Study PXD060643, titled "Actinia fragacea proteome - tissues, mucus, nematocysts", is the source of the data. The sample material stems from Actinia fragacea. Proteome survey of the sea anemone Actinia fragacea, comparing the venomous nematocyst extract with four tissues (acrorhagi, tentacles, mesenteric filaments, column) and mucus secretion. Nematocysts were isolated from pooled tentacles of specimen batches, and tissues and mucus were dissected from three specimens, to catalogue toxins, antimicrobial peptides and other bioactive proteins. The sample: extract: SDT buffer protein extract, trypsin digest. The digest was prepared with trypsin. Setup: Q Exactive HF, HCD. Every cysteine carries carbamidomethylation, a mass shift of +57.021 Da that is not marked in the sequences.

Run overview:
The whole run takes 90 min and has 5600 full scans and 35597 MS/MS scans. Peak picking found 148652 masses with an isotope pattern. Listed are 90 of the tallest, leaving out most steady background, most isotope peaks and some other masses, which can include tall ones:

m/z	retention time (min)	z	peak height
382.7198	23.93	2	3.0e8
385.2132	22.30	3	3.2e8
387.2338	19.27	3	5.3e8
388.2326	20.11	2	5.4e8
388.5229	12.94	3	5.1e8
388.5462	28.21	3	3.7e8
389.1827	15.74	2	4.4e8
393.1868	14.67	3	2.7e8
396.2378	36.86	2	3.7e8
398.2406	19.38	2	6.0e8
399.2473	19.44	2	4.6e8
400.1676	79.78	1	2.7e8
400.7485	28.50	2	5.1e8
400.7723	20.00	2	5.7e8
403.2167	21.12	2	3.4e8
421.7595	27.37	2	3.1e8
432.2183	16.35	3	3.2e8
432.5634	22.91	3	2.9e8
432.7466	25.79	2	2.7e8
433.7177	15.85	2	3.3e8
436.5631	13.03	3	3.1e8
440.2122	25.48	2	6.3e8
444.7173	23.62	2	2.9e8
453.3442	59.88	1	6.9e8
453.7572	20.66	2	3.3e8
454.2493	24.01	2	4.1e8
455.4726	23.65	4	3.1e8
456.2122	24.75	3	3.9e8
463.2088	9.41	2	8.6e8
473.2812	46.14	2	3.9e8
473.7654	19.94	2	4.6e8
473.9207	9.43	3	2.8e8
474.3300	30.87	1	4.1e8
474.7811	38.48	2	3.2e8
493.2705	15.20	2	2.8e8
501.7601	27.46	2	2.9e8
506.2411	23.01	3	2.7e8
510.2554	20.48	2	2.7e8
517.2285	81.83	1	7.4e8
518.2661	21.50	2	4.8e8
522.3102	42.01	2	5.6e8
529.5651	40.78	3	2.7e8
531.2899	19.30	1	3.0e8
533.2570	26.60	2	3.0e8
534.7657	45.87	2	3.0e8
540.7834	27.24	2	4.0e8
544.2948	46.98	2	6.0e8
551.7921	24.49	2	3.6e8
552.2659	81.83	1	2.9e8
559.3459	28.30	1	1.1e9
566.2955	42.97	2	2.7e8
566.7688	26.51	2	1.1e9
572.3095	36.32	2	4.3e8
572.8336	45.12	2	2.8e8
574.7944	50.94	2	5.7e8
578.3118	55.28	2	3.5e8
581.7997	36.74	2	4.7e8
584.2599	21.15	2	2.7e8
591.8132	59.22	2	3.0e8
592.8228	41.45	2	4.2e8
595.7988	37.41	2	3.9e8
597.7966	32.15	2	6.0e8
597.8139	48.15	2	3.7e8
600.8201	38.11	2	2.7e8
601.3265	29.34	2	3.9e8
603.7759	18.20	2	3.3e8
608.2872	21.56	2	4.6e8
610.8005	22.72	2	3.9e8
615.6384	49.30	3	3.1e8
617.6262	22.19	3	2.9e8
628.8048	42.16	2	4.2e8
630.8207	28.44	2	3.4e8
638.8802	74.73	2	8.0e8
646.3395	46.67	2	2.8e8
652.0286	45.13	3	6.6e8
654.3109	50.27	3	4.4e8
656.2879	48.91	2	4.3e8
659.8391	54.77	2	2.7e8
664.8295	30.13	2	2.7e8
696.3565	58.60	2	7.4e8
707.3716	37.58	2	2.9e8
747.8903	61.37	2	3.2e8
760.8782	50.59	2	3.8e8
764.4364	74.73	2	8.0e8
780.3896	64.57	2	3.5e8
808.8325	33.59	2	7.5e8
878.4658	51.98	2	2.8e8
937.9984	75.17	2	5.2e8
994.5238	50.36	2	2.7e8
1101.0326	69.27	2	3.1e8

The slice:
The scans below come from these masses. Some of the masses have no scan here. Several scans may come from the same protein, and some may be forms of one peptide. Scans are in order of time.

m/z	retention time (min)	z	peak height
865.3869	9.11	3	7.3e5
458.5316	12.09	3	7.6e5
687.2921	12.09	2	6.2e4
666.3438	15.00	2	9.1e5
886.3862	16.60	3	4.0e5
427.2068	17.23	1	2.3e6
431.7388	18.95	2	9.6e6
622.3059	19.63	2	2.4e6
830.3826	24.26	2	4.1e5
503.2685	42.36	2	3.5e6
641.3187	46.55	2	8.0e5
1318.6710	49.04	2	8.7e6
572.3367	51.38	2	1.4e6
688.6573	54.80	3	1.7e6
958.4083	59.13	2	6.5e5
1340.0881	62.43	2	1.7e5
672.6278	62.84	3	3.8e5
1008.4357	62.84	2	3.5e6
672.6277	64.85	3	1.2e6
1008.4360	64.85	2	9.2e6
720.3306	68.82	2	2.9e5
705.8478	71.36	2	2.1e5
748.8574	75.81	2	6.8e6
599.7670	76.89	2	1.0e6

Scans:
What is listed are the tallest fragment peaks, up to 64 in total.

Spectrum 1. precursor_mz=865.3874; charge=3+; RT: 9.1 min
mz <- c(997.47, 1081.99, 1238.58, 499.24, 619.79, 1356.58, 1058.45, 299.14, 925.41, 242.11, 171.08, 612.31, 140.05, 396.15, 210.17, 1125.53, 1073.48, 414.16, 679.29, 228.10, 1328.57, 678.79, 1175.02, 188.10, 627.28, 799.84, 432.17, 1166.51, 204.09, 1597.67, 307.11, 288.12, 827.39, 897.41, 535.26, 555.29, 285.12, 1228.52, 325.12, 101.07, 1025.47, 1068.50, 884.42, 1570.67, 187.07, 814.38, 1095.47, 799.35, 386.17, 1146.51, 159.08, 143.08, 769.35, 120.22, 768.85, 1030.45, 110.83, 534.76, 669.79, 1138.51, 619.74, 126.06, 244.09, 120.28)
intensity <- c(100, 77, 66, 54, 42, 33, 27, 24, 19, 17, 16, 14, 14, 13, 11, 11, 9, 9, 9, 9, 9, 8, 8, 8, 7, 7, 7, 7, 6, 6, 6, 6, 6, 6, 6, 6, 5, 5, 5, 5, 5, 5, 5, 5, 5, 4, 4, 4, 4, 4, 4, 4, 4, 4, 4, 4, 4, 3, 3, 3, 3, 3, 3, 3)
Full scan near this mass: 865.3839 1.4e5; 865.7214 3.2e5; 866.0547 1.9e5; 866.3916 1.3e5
Peptide candidates:
1. GSTGEP(ox)GNRGEP(ox)GQP(ox)GAP(ox)GSQGPP(ox)GP(ox)R: 0.35
2. GSTGEP(ox)GNRGEP(ox)GQP(ox)GAP(ox)GSQGP(ox)P(ox)GPR: 0.35
3. none of these: 0.30
Ion assignments (best match):
101.07,Imm-Q
143.08,internal P(ox)G-28
159.08,internal TG
171.08,internal P(ox)G
187.07,internal GE
228.10,b3-18
242.11,internal QP(ox)
285.12,b4-18
288.12,internal TGE
299.14,internal P(ox)GQ
386.17,internal P(ox)GSQ
414.16,b5-18
432.17,b5
499.24,y10(2+)
534.76,y11(2+)
555.29,y5
612.31,y6
619.79,y13(2+)
627.28,internal P(ox)GNRGE
669.79,b14-18(2+)
678.79,b14(2+)
679.29,b14(2+) M+1
768.85,y16(2+)
769.35,y16(2+) M+1
799.35,b17(2+)
799.84,b17(2+) M+1
827.39,y8
884.42,y9
997.47,y10
1025.47,y21(2+)
1030.45,a11
1058.45,b11
1068.50,y11
1073.48,y22-17(2+)
1081.99,y22(2+)
1125.53,y12
1146.51,y23(2+)
1166.51,y24-17(2+)
1175.02,y24(2+)
1228.52,b13
1238.58,y13
1328.57,a14
1356.58,b14
1597.67,b17

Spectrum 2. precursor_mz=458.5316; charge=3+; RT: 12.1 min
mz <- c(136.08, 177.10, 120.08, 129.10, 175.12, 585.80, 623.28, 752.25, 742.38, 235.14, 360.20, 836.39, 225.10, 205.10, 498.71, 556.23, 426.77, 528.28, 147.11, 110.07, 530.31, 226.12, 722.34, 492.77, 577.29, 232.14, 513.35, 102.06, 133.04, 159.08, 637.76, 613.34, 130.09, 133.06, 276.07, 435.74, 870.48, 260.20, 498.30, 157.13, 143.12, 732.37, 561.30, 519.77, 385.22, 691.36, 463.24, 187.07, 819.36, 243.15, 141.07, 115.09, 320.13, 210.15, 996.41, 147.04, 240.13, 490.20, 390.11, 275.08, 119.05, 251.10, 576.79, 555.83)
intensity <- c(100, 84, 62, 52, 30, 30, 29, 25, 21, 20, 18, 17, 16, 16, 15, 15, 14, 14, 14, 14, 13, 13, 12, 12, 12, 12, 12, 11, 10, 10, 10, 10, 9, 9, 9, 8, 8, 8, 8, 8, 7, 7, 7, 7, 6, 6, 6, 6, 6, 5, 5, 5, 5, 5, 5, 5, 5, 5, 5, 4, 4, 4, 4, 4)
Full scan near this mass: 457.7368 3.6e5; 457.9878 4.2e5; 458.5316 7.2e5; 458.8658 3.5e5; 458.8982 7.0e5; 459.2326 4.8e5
Peptide candidates:
1. VYDCNVCCKR: 0.99
Ion assignments:
133.04,Imm-C(cam)
136.08,Imm-Y
175.12,y1
235.14,a2
390.11,internal DCN
463.24,y3
490.20,y7-17(2+)
498.71,y7(2+)
556.23,y8(2+)
623.28,y4
637.76,y9(2+)
722.34,y5
819.36,y6-17
836.39,y6
996.41,y7

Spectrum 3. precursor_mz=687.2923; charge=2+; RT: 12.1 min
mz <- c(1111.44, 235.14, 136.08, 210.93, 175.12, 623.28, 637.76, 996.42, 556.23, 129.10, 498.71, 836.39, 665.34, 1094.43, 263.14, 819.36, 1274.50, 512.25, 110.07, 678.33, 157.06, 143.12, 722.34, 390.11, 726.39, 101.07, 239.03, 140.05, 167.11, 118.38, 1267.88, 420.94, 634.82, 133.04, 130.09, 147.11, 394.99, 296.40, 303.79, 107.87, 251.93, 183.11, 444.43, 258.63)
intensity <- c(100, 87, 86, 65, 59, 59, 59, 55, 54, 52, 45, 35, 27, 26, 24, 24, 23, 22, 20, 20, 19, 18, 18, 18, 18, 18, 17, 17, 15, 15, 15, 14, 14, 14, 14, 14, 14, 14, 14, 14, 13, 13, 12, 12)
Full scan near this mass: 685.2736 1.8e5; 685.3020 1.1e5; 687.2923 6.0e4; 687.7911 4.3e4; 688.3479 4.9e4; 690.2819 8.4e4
The same neutral mass as scan 2, at another charge and at about the same time. Recurring here: that scan's y1, y4, y5, y6, y7, y7(2+), y8(2+) and y9(2+).
Peptide candidates:
1. VYDCNVCCKR: 0.99
Ion assignments:
133.04,Imm-C(cam)
136.08,Imm-Y
175.12,y1
235.14,a2
263.14,b2
390.11,internal DCN
498.71,y7(2+)
556.23,y8(2+)
623.28,y4
637.76,y9(2+)
722.34,y5
819.36,y6-17
836.39,y6
996.42,y7
1094.43,y8-17
1111.44,y8
1274.50,y9

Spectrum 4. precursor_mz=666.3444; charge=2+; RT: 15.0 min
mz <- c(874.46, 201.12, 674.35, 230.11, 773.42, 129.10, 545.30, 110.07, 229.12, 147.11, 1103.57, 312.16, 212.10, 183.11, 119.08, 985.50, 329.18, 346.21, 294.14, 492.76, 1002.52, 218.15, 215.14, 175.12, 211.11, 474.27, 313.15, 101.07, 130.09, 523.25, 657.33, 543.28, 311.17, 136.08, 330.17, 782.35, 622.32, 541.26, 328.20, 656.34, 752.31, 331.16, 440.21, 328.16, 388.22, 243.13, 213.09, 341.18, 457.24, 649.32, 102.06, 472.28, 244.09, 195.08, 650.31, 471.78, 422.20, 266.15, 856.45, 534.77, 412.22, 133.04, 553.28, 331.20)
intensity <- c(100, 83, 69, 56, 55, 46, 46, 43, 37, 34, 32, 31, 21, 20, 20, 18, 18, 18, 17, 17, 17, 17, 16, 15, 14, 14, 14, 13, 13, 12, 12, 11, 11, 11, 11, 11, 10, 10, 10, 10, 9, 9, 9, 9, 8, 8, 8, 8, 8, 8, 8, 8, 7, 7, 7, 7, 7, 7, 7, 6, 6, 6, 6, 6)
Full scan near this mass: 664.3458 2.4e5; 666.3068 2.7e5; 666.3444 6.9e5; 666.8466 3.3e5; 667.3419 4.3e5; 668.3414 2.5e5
Peptide candidates:
1. EVTQTVEAQQAK: 0.99
Ion assignments:
101.07,Imm-Q
102.06,a1
129.10,y1-18
130.09,y1-17
147.11,y1
201.12,a2
211.11,b2-18
212.10,internal TQ-18
218.15,y2
229.12,b2
230.11,internal TQ
312.16,b3-18
313.15,internal TQT-18
328.16,internal AQQ
328.20,y3-18
329.18,y3-17
330.17,b3
331.16,internal TQT
346.21,y3
440.21,b4-18
457.24,y4-17
474.27,y4
492.76,y9-18(2+)
541.26,b5-18
543.28,y10-18(2+)
545.30,y5
656.34,y6-18
674.35,y6
773.42,y7
856.45,y8-18
874.46,y8
985.50,y9-17
1002.52,y9
1103.57,y10

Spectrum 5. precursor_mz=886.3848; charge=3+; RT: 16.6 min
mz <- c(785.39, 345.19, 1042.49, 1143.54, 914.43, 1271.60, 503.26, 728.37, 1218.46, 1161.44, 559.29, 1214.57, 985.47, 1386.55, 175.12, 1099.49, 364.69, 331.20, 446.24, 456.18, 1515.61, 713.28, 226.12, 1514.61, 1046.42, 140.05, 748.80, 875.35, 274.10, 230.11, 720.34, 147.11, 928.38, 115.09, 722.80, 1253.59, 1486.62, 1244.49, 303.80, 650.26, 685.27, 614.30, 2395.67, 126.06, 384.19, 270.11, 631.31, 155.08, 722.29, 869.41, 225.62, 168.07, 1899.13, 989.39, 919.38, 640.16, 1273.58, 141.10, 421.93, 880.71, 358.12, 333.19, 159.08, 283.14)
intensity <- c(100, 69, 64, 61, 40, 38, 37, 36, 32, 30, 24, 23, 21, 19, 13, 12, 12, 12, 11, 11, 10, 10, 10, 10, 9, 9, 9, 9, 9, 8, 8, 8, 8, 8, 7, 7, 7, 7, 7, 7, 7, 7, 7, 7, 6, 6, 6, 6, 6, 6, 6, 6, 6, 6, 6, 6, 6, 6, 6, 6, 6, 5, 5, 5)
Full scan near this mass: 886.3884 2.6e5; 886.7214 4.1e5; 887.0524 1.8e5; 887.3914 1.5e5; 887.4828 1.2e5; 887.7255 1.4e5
Peptide candidates:
1. GDTGESGRDGNDGPAGATGPEGPQGTSGR: 0.90
Ion assignments:
155.08,internal GP
159.08,internal TG
175.12,y1
226.12,internal PQ
230.11,internal GAT
270.11,internal DGP
274.10,b3
283.14,internal GPQ
384.19,internal PQGT
685.27,b15-17(2+)
713.28,b16-18(2+)
720.34,y16(2+)
722.29,b16(2+)
722.80,b16(2+) M+1
748.80,b17-18(2+)
875.35,b9
880.71,precursor-17(3+)
985.47,y10
1042.49,y11
1046.42,b11
1099.49,y24(2+)
1143.54,y12
1161.44,b12
1214.57,y13
1218.46,b13
1253.59,y14-18
1271.60,y14
1386.55,b15
1486.62,a17
1514.61,b17
1515.61,b17 M+1

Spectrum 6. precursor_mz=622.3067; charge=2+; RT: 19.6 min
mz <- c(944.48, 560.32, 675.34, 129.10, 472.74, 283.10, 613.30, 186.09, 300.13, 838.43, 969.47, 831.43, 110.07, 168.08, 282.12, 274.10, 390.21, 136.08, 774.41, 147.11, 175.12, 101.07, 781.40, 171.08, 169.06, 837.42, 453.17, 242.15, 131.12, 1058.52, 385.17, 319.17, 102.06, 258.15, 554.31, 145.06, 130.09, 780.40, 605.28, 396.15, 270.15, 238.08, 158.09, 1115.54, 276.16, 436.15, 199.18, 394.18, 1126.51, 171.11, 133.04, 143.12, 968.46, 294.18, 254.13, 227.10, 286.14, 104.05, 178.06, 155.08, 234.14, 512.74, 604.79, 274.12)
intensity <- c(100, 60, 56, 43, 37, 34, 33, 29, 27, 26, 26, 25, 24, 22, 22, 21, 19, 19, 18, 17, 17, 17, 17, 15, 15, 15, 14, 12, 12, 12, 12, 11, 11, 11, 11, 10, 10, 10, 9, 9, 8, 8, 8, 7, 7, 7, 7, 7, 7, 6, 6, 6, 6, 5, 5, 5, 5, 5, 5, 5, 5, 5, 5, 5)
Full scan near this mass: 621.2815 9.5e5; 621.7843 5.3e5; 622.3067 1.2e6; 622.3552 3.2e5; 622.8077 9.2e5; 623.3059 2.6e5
Peptide candidates:
1. QGNP(ox)GVDGLAGSR: 0.90
Ion assignments:
101.07,a1
143.12,internal GL-28
145.06,internal GS
158.09,a2
168.08,b2-18
169.06,b2-17
171.08,internal P(ox)G
171.11,internal GL
175.12,y1
186.09,b2
242.15,internal GLA
270.15,internal P(ox)GV
282.12,b3-18
283.10,b3-17
286.14,internal DGL
300.13,b3
319.17,y3
385.17,internal P(ox)GVD
390.21,y4
396.15,b4-17
453.17,b5-17
472.74,y10(2+)
560.32,y6
613.30,precursor-18(2+)
675.34,y7
774.41,y8
831.43,y9
944.48,y10
1058.52,y11
1115.54,y12

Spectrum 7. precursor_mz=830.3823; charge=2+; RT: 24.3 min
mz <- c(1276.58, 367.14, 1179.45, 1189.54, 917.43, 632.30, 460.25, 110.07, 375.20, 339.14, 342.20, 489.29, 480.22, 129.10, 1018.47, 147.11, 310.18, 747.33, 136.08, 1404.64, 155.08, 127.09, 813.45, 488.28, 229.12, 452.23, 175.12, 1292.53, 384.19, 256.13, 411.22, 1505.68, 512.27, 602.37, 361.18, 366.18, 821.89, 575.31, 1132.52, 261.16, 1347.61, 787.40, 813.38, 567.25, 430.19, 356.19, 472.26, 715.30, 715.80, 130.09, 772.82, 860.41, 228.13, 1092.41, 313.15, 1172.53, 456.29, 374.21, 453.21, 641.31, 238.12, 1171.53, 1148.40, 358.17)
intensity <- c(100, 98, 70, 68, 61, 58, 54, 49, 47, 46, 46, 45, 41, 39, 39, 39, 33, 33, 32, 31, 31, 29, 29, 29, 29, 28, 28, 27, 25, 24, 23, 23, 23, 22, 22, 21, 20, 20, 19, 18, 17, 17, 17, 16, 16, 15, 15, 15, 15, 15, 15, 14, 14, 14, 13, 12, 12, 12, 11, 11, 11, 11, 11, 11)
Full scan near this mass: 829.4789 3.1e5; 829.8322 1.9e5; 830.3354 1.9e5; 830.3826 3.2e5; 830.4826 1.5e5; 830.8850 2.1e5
Peptide candidates:
1. GPTGASGNTGLDGDVGER: 0.99
Ion assignments:
127.09,a2
155.08,b2
175.12,y1
228.13,a3
229.12,internal LD
238.12,b3-18
256.13,b3
313.15,b4
356.19,a5
361.18,y3
366.18,b5-18
384.19,b5
453.21,b6-18
460.25,y4
632.30,y6
747.33,y7
860.41,y8
917.43,y9
1018.47,y10
1132.52,y11
1171.53,y12-18
1172.53,y12-18 M+1
1189.54,y12
1276.58,y13
1347.61,y14
1404.64,y15
1505.68,y16

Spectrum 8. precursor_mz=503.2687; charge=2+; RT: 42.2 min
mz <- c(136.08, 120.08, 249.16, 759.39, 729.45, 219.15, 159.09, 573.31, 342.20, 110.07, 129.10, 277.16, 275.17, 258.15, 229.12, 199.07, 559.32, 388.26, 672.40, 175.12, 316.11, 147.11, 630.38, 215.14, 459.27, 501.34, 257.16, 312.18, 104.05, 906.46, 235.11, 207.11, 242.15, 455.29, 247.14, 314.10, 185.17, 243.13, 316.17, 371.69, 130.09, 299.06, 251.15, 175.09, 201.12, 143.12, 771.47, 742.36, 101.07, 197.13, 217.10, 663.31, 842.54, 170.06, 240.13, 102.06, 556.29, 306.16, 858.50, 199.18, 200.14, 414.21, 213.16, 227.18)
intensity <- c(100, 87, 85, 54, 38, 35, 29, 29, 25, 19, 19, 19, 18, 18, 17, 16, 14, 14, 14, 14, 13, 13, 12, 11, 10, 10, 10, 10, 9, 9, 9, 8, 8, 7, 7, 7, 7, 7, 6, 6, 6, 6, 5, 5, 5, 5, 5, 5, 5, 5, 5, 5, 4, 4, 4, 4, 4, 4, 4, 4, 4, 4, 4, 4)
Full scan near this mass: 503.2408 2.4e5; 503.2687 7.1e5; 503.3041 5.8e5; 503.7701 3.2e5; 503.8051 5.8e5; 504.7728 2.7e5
Peptide candidates:
1. VFWNGNLR: 0.99
Ion assignments:
120.08,Imm-F
159.09,Imm-W
175.12,y1
219.15,a2
247.14,b2
371.69,y6-17(2+)
459.27,y4
556.29,y5-17
573.31,y5
742.36,y6-17
759.39,y6
906.46,y7

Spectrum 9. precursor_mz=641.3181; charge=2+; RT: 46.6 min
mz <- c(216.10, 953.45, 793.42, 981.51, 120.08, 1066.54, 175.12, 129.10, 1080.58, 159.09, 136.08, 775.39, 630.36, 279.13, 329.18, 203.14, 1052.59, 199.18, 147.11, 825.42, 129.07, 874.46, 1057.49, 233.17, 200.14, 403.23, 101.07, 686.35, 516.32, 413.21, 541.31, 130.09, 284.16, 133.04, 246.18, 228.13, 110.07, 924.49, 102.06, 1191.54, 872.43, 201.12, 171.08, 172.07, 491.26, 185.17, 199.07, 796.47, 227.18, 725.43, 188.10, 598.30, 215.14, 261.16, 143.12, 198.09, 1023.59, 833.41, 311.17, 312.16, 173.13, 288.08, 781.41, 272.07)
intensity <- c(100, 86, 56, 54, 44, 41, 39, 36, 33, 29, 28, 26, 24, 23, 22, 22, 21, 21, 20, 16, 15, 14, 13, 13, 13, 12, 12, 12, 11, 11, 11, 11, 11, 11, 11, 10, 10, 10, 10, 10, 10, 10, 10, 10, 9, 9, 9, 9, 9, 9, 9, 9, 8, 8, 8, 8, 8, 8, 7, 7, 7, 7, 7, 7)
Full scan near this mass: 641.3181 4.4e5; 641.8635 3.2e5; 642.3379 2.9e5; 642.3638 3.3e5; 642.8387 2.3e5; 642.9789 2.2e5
Peptide candidates:
1. TNICYNLLDR: 0.99
Ion assignments:
133.04,Imm-C(cam)
136.08,Imm-Y
175.12,y1
188.10,a2
198.09,b2-18
199.07,b2-17
216.10,b2
311.17,b3-18
312.16,b3-17
329.18,b3
403.23,y3
516.32,y4
630.36,y5
793.42,y6
953.45,y7
1066.54,y8

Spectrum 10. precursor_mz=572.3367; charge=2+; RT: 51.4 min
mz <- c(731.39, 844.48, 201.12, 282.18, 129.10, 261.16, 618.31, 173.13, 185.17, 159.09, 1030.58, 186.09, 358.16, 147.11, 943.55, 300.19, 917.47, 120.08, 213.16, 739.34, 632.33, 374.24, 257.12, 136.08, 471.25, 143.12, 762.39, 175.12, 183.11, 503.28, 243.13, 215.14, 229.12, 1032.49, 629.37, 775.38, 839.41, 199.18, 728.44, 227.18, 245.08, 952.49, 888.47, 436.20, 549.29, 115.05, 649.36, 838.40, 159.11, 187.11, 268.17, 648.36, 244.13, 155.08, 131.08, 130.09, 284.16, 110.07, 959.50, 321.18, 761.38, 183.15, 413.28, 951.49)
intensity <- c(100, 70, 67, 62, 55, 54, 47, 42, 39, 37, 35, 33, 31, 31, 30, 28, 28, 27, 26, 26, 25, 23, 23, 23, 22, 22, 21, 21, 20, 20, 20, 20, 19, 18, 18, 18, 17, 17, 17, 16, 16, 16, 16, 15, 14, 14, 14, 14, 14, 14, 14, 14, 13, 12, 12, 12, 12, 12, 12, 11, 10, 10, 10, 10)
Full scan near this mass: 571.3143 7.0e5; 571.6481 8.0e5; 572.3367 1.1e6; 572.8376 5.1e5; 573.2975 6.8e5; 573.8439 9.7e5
Peptide candidates:
1. LSVLLDEINK: 0.99
Ion assignments:
129.10,y1-18
130.09,y1-17
147.11,y1
159.11,internal SV-28
173.13,a2
183.11,b2-18
185.17,internal VL-28
187.11,internal SV
199.18,internal LL-28
201.12,b2
213.16,internal VL
215.14,internal EI-28
227.18,internal LL
229.12,internal LD
243.13,internal EI
244.13,y2-17
245.08,internal DE
261.16,y2
282.18,b3-18
300.19,b3
358.16,internal LDE
374.24,y3
413.28,b4
471.25,internal LLDE
503.28,y4
618.31,y5
731.39,y6
844.48,y7
943.55,y8
1030.58,y9

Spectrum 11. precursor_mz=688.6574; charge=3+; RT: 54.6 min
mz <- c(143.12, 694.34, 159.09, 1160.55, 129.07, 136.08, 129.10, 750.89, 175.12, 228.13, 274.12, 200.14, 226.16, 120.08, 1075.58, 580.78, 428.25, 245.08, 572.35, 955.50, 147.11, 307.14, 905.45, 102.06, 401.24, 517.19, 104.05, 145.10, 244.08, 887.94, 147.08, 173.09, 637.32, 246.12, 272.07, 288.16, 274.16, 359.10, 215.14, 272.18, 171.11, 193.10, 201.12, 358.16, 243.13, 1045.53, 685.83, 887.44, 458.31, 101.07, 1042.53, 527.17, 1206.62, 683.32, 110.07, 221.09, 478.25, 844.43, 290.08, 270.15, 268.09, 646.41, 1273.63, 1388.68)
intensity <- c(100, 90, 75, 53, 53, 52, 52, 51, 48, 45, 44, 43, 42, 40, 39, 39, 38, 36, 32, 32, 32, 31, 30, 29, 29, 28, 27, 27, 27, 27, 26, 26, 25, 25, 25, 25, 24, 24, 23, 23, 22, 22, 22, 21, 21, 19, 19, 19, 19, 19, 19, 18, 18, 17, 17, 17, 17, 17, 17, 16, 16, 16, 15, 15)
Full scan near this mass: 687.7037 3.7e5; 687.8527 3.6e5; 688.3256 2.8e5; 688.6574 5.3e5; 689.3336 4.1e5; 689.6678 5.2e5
Peptide candidates:
1. ECSWININ(deam)DDKDNGLIR via the M+1 peak: 0.80
2. none of these: 0.20
Ion assignments:
102.06,a1
159.09,Imm-W
175.12,y1
272.07,b2-18
290.08,b2
359.10,b3-18
458.31,y4
572.35,y5
580.78,y10(2+)
637.32,y11(2+)
685.83,y12-17(2+)
694.34,y12(2+)
750.89,y13(2+)
887.44,y15(2+)
887.94,y15(2+) M+1
1045.53,y9
1160.55,y10
1273.63,y11

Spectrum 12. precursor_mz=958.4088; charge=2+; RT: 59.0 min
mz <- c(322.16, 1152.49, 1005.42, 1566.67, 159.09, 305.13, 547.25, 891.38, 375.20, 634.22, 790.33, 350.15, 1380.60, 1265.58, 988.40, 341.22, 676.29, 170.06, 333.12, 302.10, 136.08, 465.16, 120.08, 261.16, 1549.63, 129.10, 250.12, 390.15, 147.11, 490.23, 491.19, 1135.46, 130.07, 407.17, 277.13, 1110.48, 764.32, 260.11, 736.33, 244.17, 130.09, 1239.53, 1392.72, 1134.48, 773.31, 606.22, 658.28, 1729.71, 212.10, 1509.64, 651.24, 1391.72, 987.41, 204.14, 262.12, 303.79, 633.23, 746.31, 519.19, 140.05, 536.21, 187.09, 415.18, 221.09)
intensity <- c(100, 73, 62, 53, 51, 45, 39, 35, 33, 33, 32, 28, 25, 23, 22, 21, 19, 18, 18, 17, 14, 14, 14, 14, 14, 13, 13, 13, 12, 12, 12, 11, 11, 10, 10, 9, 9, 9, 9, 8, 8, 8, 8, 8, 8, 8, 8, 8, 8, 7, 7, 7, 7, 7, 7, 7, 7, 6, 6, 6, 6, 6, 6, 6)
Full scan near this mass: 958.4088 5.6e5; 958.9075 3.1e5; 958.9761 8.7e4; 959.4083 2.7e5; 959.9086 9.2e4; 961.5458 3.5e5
Peptide candidates:
1. WYGEDLFNTNEGDNGGK: 0.99
Ion assignments:
120.08,Imm-F
129.10,y1-18
130.09,y1-17
136.08,Imm-Y
147.11,y1
159.09,Imm-W
204.14,y2
221.09,internal YG
261.16,y3
262.12,internal FN
302.10,internal GED
322.16,a2
350.15,b2
375.20,y4
407.17,b3
415.18,internal GEDL
465.16,internal YGED
490.23,y5
536.21,b4
547.25,y6
633.23,b5-18
651.24,b5
658.28,y7-18
676.29,y7
736.33,a6
746.31,b6-18
764.32,b6
773.31,y8-17
790.33,y8
891.38,y9
987.41,y10-18
988.40,y10-17
1005.42,y10
1134.48,y11-18
1135.46,y11-17
1152.49,y11
1265.58,y12
1380.60,y13
1509.64,y14
1549.63,y15-17
1566.67,y15
1729.71,y16

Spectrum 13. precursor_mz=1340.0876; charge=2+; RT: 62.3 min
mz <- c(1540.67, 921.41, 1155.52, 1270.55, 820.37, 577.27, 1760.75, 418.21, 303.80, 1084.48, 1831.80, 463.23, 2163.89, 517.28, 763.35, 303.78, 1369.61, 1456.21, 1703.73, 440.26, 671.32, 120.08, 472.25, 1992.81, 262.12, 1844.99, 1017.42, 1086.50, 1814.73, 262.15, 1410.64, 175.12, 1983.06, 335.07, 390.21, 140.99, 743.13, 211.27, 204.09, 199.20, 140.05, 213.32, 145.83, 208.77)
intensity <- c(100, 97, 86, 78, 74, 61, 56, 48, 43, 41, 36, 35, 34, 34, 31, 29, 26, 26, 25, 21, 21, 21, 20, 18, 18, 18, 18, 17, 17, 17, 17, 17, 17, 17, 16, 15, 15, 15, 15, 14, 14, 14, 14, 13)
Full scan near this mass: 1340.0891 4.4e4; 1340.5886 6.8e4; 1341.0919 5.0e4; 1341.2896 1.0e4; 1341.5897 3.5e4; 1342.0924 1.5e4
Peptide candidates:
1. VGFNVGNCAGYGNVDAYTGWNSNSR: 0.99
Ion assignments:
120.08,Imm-F
175.12,y1
262.12,internal FN
262.15,y2
390.21,a4
418.21,b4
463.23,y4
517.28,b5
577.27,y5
671.32,b7-17
763.35,y6
820.37,y7
921.41,y8
1084.48,y9
1155.52,y10
1270.55,y11
1369.61,y12
1540.67,y14
1703.73,y15
1760.75,y16
1831.80,y17

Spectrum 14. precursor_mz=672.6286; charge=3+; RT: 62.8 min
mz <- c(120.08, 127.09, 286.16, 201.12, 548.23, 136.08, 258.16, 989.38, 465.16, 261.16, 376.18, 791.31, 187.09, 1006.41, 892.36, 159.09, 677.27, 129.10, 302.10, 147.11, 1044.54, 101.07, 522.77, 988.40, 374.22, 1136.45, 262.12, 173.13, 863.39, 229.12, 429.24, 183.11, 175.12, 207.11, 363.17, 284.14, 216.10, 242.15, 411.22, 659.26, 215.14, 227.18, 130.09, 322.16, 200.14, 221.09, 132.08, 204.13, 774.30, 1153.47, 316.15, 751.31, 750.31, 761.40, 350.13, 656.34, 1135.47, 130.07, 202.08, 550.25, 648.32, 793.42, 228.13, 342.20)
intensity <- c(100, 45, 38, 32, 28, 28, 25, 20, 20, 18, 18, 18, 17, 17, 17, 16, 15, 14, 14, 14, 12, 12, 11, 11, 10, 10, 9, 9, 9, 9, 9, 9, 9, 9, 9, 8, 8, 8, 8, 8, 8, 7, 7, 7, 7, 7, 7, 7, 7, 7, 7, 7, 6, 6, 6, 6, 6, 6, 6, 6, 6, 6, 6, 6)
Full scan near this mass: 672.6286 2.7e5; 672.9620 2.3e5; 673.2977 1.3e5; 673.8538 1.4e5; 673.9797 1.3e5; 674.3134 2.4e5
Against scan 12, this peptide measures about 100.06 Da heavier. The peaks in common include that scan's y1, y2 and y3.
Peptide candidates:
1. VWYGEDLFNTNEGDN(deam)GGK: 0.99
Ion assignments:
120.08,Imm-F
129.10,y1-18
130.09,y1-17
136.08,Imm-Y
147.11,y1
159.09,Imm-W
201.12,internal DL-28
204.13,y2
216.10,internal NT
221.09,internal YG
229.12,internal DL
258.16,a2
261.16,y3
262.12,internal FN
286.16,b2
302.10,internal GED
350.13,internal YGE
363.17,internal FNT
376.18,y4
465.16,internal YGED
548.23,y6
659.26,y7-18
677.27,y7
750.31,b6
774.30,y8-17
791.31,y8
863.39,b7
892.36,y9
988.40,y10-18
989.38,y10-17
1006.41,y10
1135.47,y11-18
1136.45,y11-17
1153.47,y11

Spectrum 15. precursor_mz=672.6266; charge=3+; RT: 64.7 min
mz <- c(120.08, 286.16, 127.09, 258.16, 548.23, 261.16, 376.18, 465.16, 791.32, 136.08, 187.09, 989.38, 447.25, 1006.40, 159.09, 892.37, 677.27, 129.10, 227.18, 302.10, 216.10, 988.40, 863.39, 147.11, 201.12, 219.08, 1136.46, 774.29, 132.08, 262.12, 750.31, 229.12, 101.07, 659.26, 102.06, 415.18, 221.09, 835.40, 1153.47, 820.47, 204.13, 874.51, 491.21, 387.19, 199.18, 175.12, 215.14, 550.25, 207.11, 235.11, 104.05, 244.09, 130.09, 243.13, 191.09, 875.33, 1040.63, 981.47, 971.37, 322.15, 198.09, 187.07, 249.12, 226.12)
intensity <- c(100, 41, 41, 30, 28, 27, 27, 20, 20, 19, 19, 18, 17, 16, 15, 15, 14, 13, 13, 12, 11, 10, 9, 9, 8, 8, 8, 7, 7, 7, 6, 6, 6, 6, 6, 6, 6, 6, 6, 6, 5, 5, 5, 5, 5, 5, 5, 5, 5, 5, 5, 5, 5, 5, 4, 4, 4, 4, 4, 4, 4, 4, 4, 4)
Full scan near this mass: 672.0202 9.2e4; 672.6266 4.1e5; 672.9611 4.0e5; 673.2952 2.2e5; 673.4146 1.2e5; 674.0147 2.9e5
Same precursor as scan 14, but 2 min later. The peaks in common include scan 14's y3, y4, y6, y7, y8, y9, y10 and y11.
Peptide candidates:
1. VWYGEDLFNTNEGDN(deam)GGK: 0.99
Ion assignments:
102.06,Imm-E
120.08,Imm-F
129.10,y1-18
130.09,y1-17
136.08,Imm-Y
147.11,y1
159.09,Imm-W
187.07,internal GE
198.09,internal NT-18
201.12,internal DL-28
204.13,y2
216.10,internal NT
221.09,internal YG
229.12,internal DL
244.09,internal NE
258.16,a2
261.16,y3
262.12,internal FN
286.16,b2
302.10,internal GED
376.18,y4
415.18,internal GEDL
465.16,internal YGED
491.21,y5
548.23,y6
659.26,y7-18
677.27,y7
750.31,b6
774.29,y8-17
791.32,y8
835.40,a7
863.39,b7
875.33,y9-17
892.37,y9
988.40,y10-18
989.38,y10-17
1006.40,y10
1136.46,y11-17
1153.47,y11

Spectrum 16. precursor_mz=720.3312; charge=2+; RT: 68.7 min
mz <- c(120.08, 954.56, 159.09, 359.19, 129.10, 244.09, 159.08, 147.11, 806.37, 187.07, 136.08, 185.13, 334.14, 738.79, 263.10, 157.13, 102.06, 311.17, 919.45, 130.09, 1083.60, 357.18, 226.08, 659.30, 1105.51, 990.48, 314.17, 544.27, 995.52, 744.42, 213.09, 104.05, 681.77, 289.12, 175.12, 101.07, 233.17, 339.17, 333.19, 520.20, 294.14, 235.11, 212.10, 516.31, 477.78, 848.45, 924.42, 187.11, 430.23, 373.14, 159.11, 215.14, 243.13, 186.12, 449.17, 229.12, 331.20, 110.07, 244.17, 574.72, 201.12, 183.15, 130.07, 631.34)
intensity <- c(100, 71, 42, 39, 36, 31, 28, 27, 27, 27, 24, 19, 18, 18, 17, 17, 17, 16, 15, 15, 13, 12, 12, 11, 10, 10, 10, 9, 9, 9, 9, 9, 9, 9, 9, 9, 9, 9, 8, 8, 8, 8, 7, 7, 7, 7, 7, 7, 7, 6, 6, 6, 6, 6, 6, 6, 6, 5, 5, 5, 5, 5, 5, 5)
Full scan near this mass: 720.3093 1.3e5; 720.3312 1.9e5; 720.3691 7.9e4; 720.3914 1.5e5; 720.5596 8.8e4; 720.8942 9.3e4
Peptide candidates:
1. DAFDALFDNAPDK via the M+1 peak: 0.99
Ion assignments:
120.08,Imm-F
129.10,y1-18
130.09,y1-17
147.11,y1
159.08,a2
187.07,b2
334.14,b3
359.19,y3
430.23,y4
449.17,b4
520.20,b5
544.27,y5
659.30,y6
806.37,y7
919.45,y8
990.48,y9
1105.51,y10

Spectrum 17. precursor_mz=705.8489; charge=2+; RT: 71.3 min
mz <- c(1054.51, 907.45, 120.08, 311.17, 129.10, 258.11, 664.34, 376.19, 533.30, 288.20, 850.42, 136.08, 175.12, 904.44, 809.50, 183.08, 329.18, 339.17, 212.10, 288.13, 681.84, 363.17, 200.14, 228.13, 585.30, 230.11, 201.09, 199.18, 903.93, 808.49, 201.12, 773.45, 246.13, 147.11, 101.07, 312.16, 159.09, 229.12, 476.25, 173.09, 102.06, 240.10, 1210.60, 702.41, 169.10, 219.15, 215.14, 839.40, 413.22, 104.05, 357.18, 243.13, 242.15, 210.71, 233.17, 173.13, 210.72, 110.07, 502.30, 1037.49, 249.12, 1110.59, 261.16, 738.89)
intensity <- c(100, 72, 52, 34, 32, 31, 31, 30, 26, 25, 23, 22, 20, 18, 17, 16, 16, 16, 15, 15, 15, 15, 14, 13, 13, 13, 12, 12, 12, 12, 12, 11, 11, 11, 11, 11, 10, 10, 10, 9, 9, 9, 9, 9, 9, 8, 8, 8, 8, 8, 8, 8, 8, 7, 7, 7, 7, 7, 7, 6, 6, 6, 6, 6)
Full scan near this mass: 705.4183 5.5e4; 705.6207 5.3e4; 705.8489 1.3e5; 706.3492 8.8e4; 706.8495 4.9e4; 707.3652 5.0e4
Peptide candidates:
1. EAGVFGWMGTLSR: 0.99
Ion assignments:
102.06,a1
104.05,Imm-M
120.08,Imm-F
159.09,Imm-W
173.09,a2
173.13,internal LS-28
175.12,y1
183.08,b2-18
201.09,b2
201.12,internal LS
215.14,internal TL
228.13,internal AGV
230.11,a3
240.10,b3-18
258.11,b3
329.18,a4
339.17,b4-18
357.18,b4
533.30,y5
664.34,y6
850.42,y7
907.45,y8
1037.49,y9-17
1054.51,y9
1210.60,y11

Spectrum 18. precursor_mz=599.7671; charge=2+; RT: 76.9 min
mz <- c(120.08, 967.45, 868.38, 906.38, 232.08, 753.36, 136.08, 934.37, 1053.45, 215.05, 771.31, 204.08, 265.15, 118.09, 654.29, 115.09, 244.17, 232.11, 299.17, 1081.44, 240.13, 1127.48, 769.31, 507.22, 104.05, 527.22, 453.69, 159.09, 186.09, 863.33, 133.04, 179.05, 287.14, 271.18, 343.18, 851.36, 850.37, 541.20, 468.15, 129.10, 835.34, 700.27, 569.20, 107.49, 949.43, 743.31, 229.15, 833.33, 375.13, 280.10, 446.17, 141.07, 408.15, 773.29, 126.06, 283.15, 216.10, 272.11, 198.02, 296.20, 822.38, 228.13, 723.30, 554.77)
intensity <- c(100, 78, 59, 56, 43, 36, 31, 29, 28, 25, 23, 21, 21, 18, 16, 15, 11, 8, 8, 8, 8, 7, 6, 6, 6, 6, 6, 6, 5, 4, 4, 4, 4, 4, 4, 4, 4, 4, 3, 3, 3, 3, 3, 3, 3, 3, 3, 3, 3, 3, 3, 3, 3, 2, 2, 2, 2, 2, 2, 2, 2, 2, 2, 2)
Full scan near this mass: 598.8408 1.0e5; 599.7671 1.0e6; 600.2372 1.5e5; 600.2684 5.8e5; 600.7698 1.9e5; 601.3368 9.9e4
Peptide candidates: no reliable match

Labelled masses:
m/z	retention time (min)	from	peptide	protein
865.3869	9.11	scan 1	GSTGEP(ox)GNRGEP(ox)GQP(ox)GAP(ox)GSQGPP(ox)GP(ox)R (only a guess)	Collagen alpha-1(I) chain-like isoform X1 (A0A6P8IAA5), if the peptide is right
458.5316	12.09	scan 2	VYDCNVCCKR	Collagen triple helix repeat-containing protein 1-like (A0A6P8H5V9)
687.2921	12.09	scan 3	VYDCNVCCKR	Collagen triple helix repeat-containing protein 1-like (A0A6P8H5V9)
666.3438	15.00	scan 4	EVTQTVEAQQAK	Beta-parvin-like (A0A6P8HGM1)
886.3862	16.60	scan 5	GDTGESGRDGNDGPAGATGPEGPQGTSGR	Collagen alpha-1(I) chain-like isoform X1 (A0A6P8IAA5)
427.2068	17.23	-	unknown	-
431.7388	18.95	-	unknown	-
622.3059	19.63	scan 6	QGNP(ox)GVDGLAGSR	Collagen alpha-1(I) chain-like isoform X1 (A0A6P8IAA5)
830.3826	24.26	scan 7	GPTGASGNTGLDGDVGER	Collagen alpha-1(I) chain-like isoform X1 (A0A6P8IAA5)
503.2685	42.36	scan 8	VFWNGNLR	Collagen triple helix repeat-containing protein 1-like (A0A6P8H5V9)
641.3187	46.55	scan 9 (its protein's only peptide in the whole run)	TNICYNLLDR	acetate--CoA ligase (A0A6P8HD40) (rests on one peptide)
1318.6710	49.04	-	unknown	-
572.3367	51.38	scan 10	LSVLLDEINK	Beta-parvin-like (A0A6P8HGM1)
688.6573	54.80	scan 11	ECSWININ(deam)DDKDNGLIR via the M+1 peak (uncertain)	Collagen triple helix repeat-containing protein 1-like (A0A6P8H5V9), if the peptide is right
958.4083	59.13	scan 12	WYGEDLFNTNEGDNGGK	Uncharacterized protein LOC116294986 (A0A6P8HTI4)
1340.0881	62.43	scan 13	VGFNVGNCAGYGNVDAYTGWNSNSR	a variant or close relative of Collagen triple helix repeat-containing protein 1-like (A0A6P8H5V9)
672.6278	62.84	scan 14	VWYGEDLFNTNEGDN(deam)GGK	Uncharacterized protein LOC116294986 (A0A6P8HTI4)
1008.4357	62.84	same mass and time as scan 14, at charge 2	VWYGEDLFNTNEGDN(deam)GGK	Uncharacterized protein LOC116294986 (A0A6P8HTI4)
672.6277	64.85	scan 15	VWYGEDLFNTNEGDN(deam)GGK	Uncharacterized protein LOC116294986 (A0A6P8HTI4)
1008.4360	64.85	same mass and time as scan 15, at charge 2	VWYGEDLFNTNEGDN(deam)GGK	Uncharacterized protein LOC116294986 (A0A6P8HTI4)
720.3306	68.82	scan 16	DAFDALFDNAPDK via the M+1 peak	Beta-parvin-like (A0A6P8HGM1)
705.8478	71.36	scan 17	EAGVFGWMGTLSR	Beta-parvin-like (A0A6P8HGM1)
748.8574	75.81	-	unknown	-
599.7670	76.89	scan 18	unknown	-

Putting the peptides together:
- Scans 2, 3, 8 and 13: 3 peptides of Collagen triple helix repeat-containing protein 1-like (LOC116288193, A0A6P8H5V9, Actinia tenebrosa) or of its close relatives. Scan 11 may belong here too.
- Scans 4, 10, 16 and 17: 4 peptides of Beta-parvin-like (LOC116288996, A0A6P8HGM1, Actinia tenebrosa). These scans cover residues 31-43, 150-171 and 254-266 of its 377 residues.
- Scans 5, 6 and 7: 3 peptides of Collagen alpha-1(I) chain-like isoform X1 (LOC116299574, A0A6P8IAA5, Actinia tenebrosa). These scans cover residues 339-351, 415-432 and 901-929 of its 1659 residues. Scan 1 may belong here too.
- Scans 12, 14 and 15: 2 peptides of Uncharacterized protein LOC116294986 (LOC116294986, A0A6P8HTI4, Actinia tenebrosa). These scans cover residues 160-177 of its 187 residues.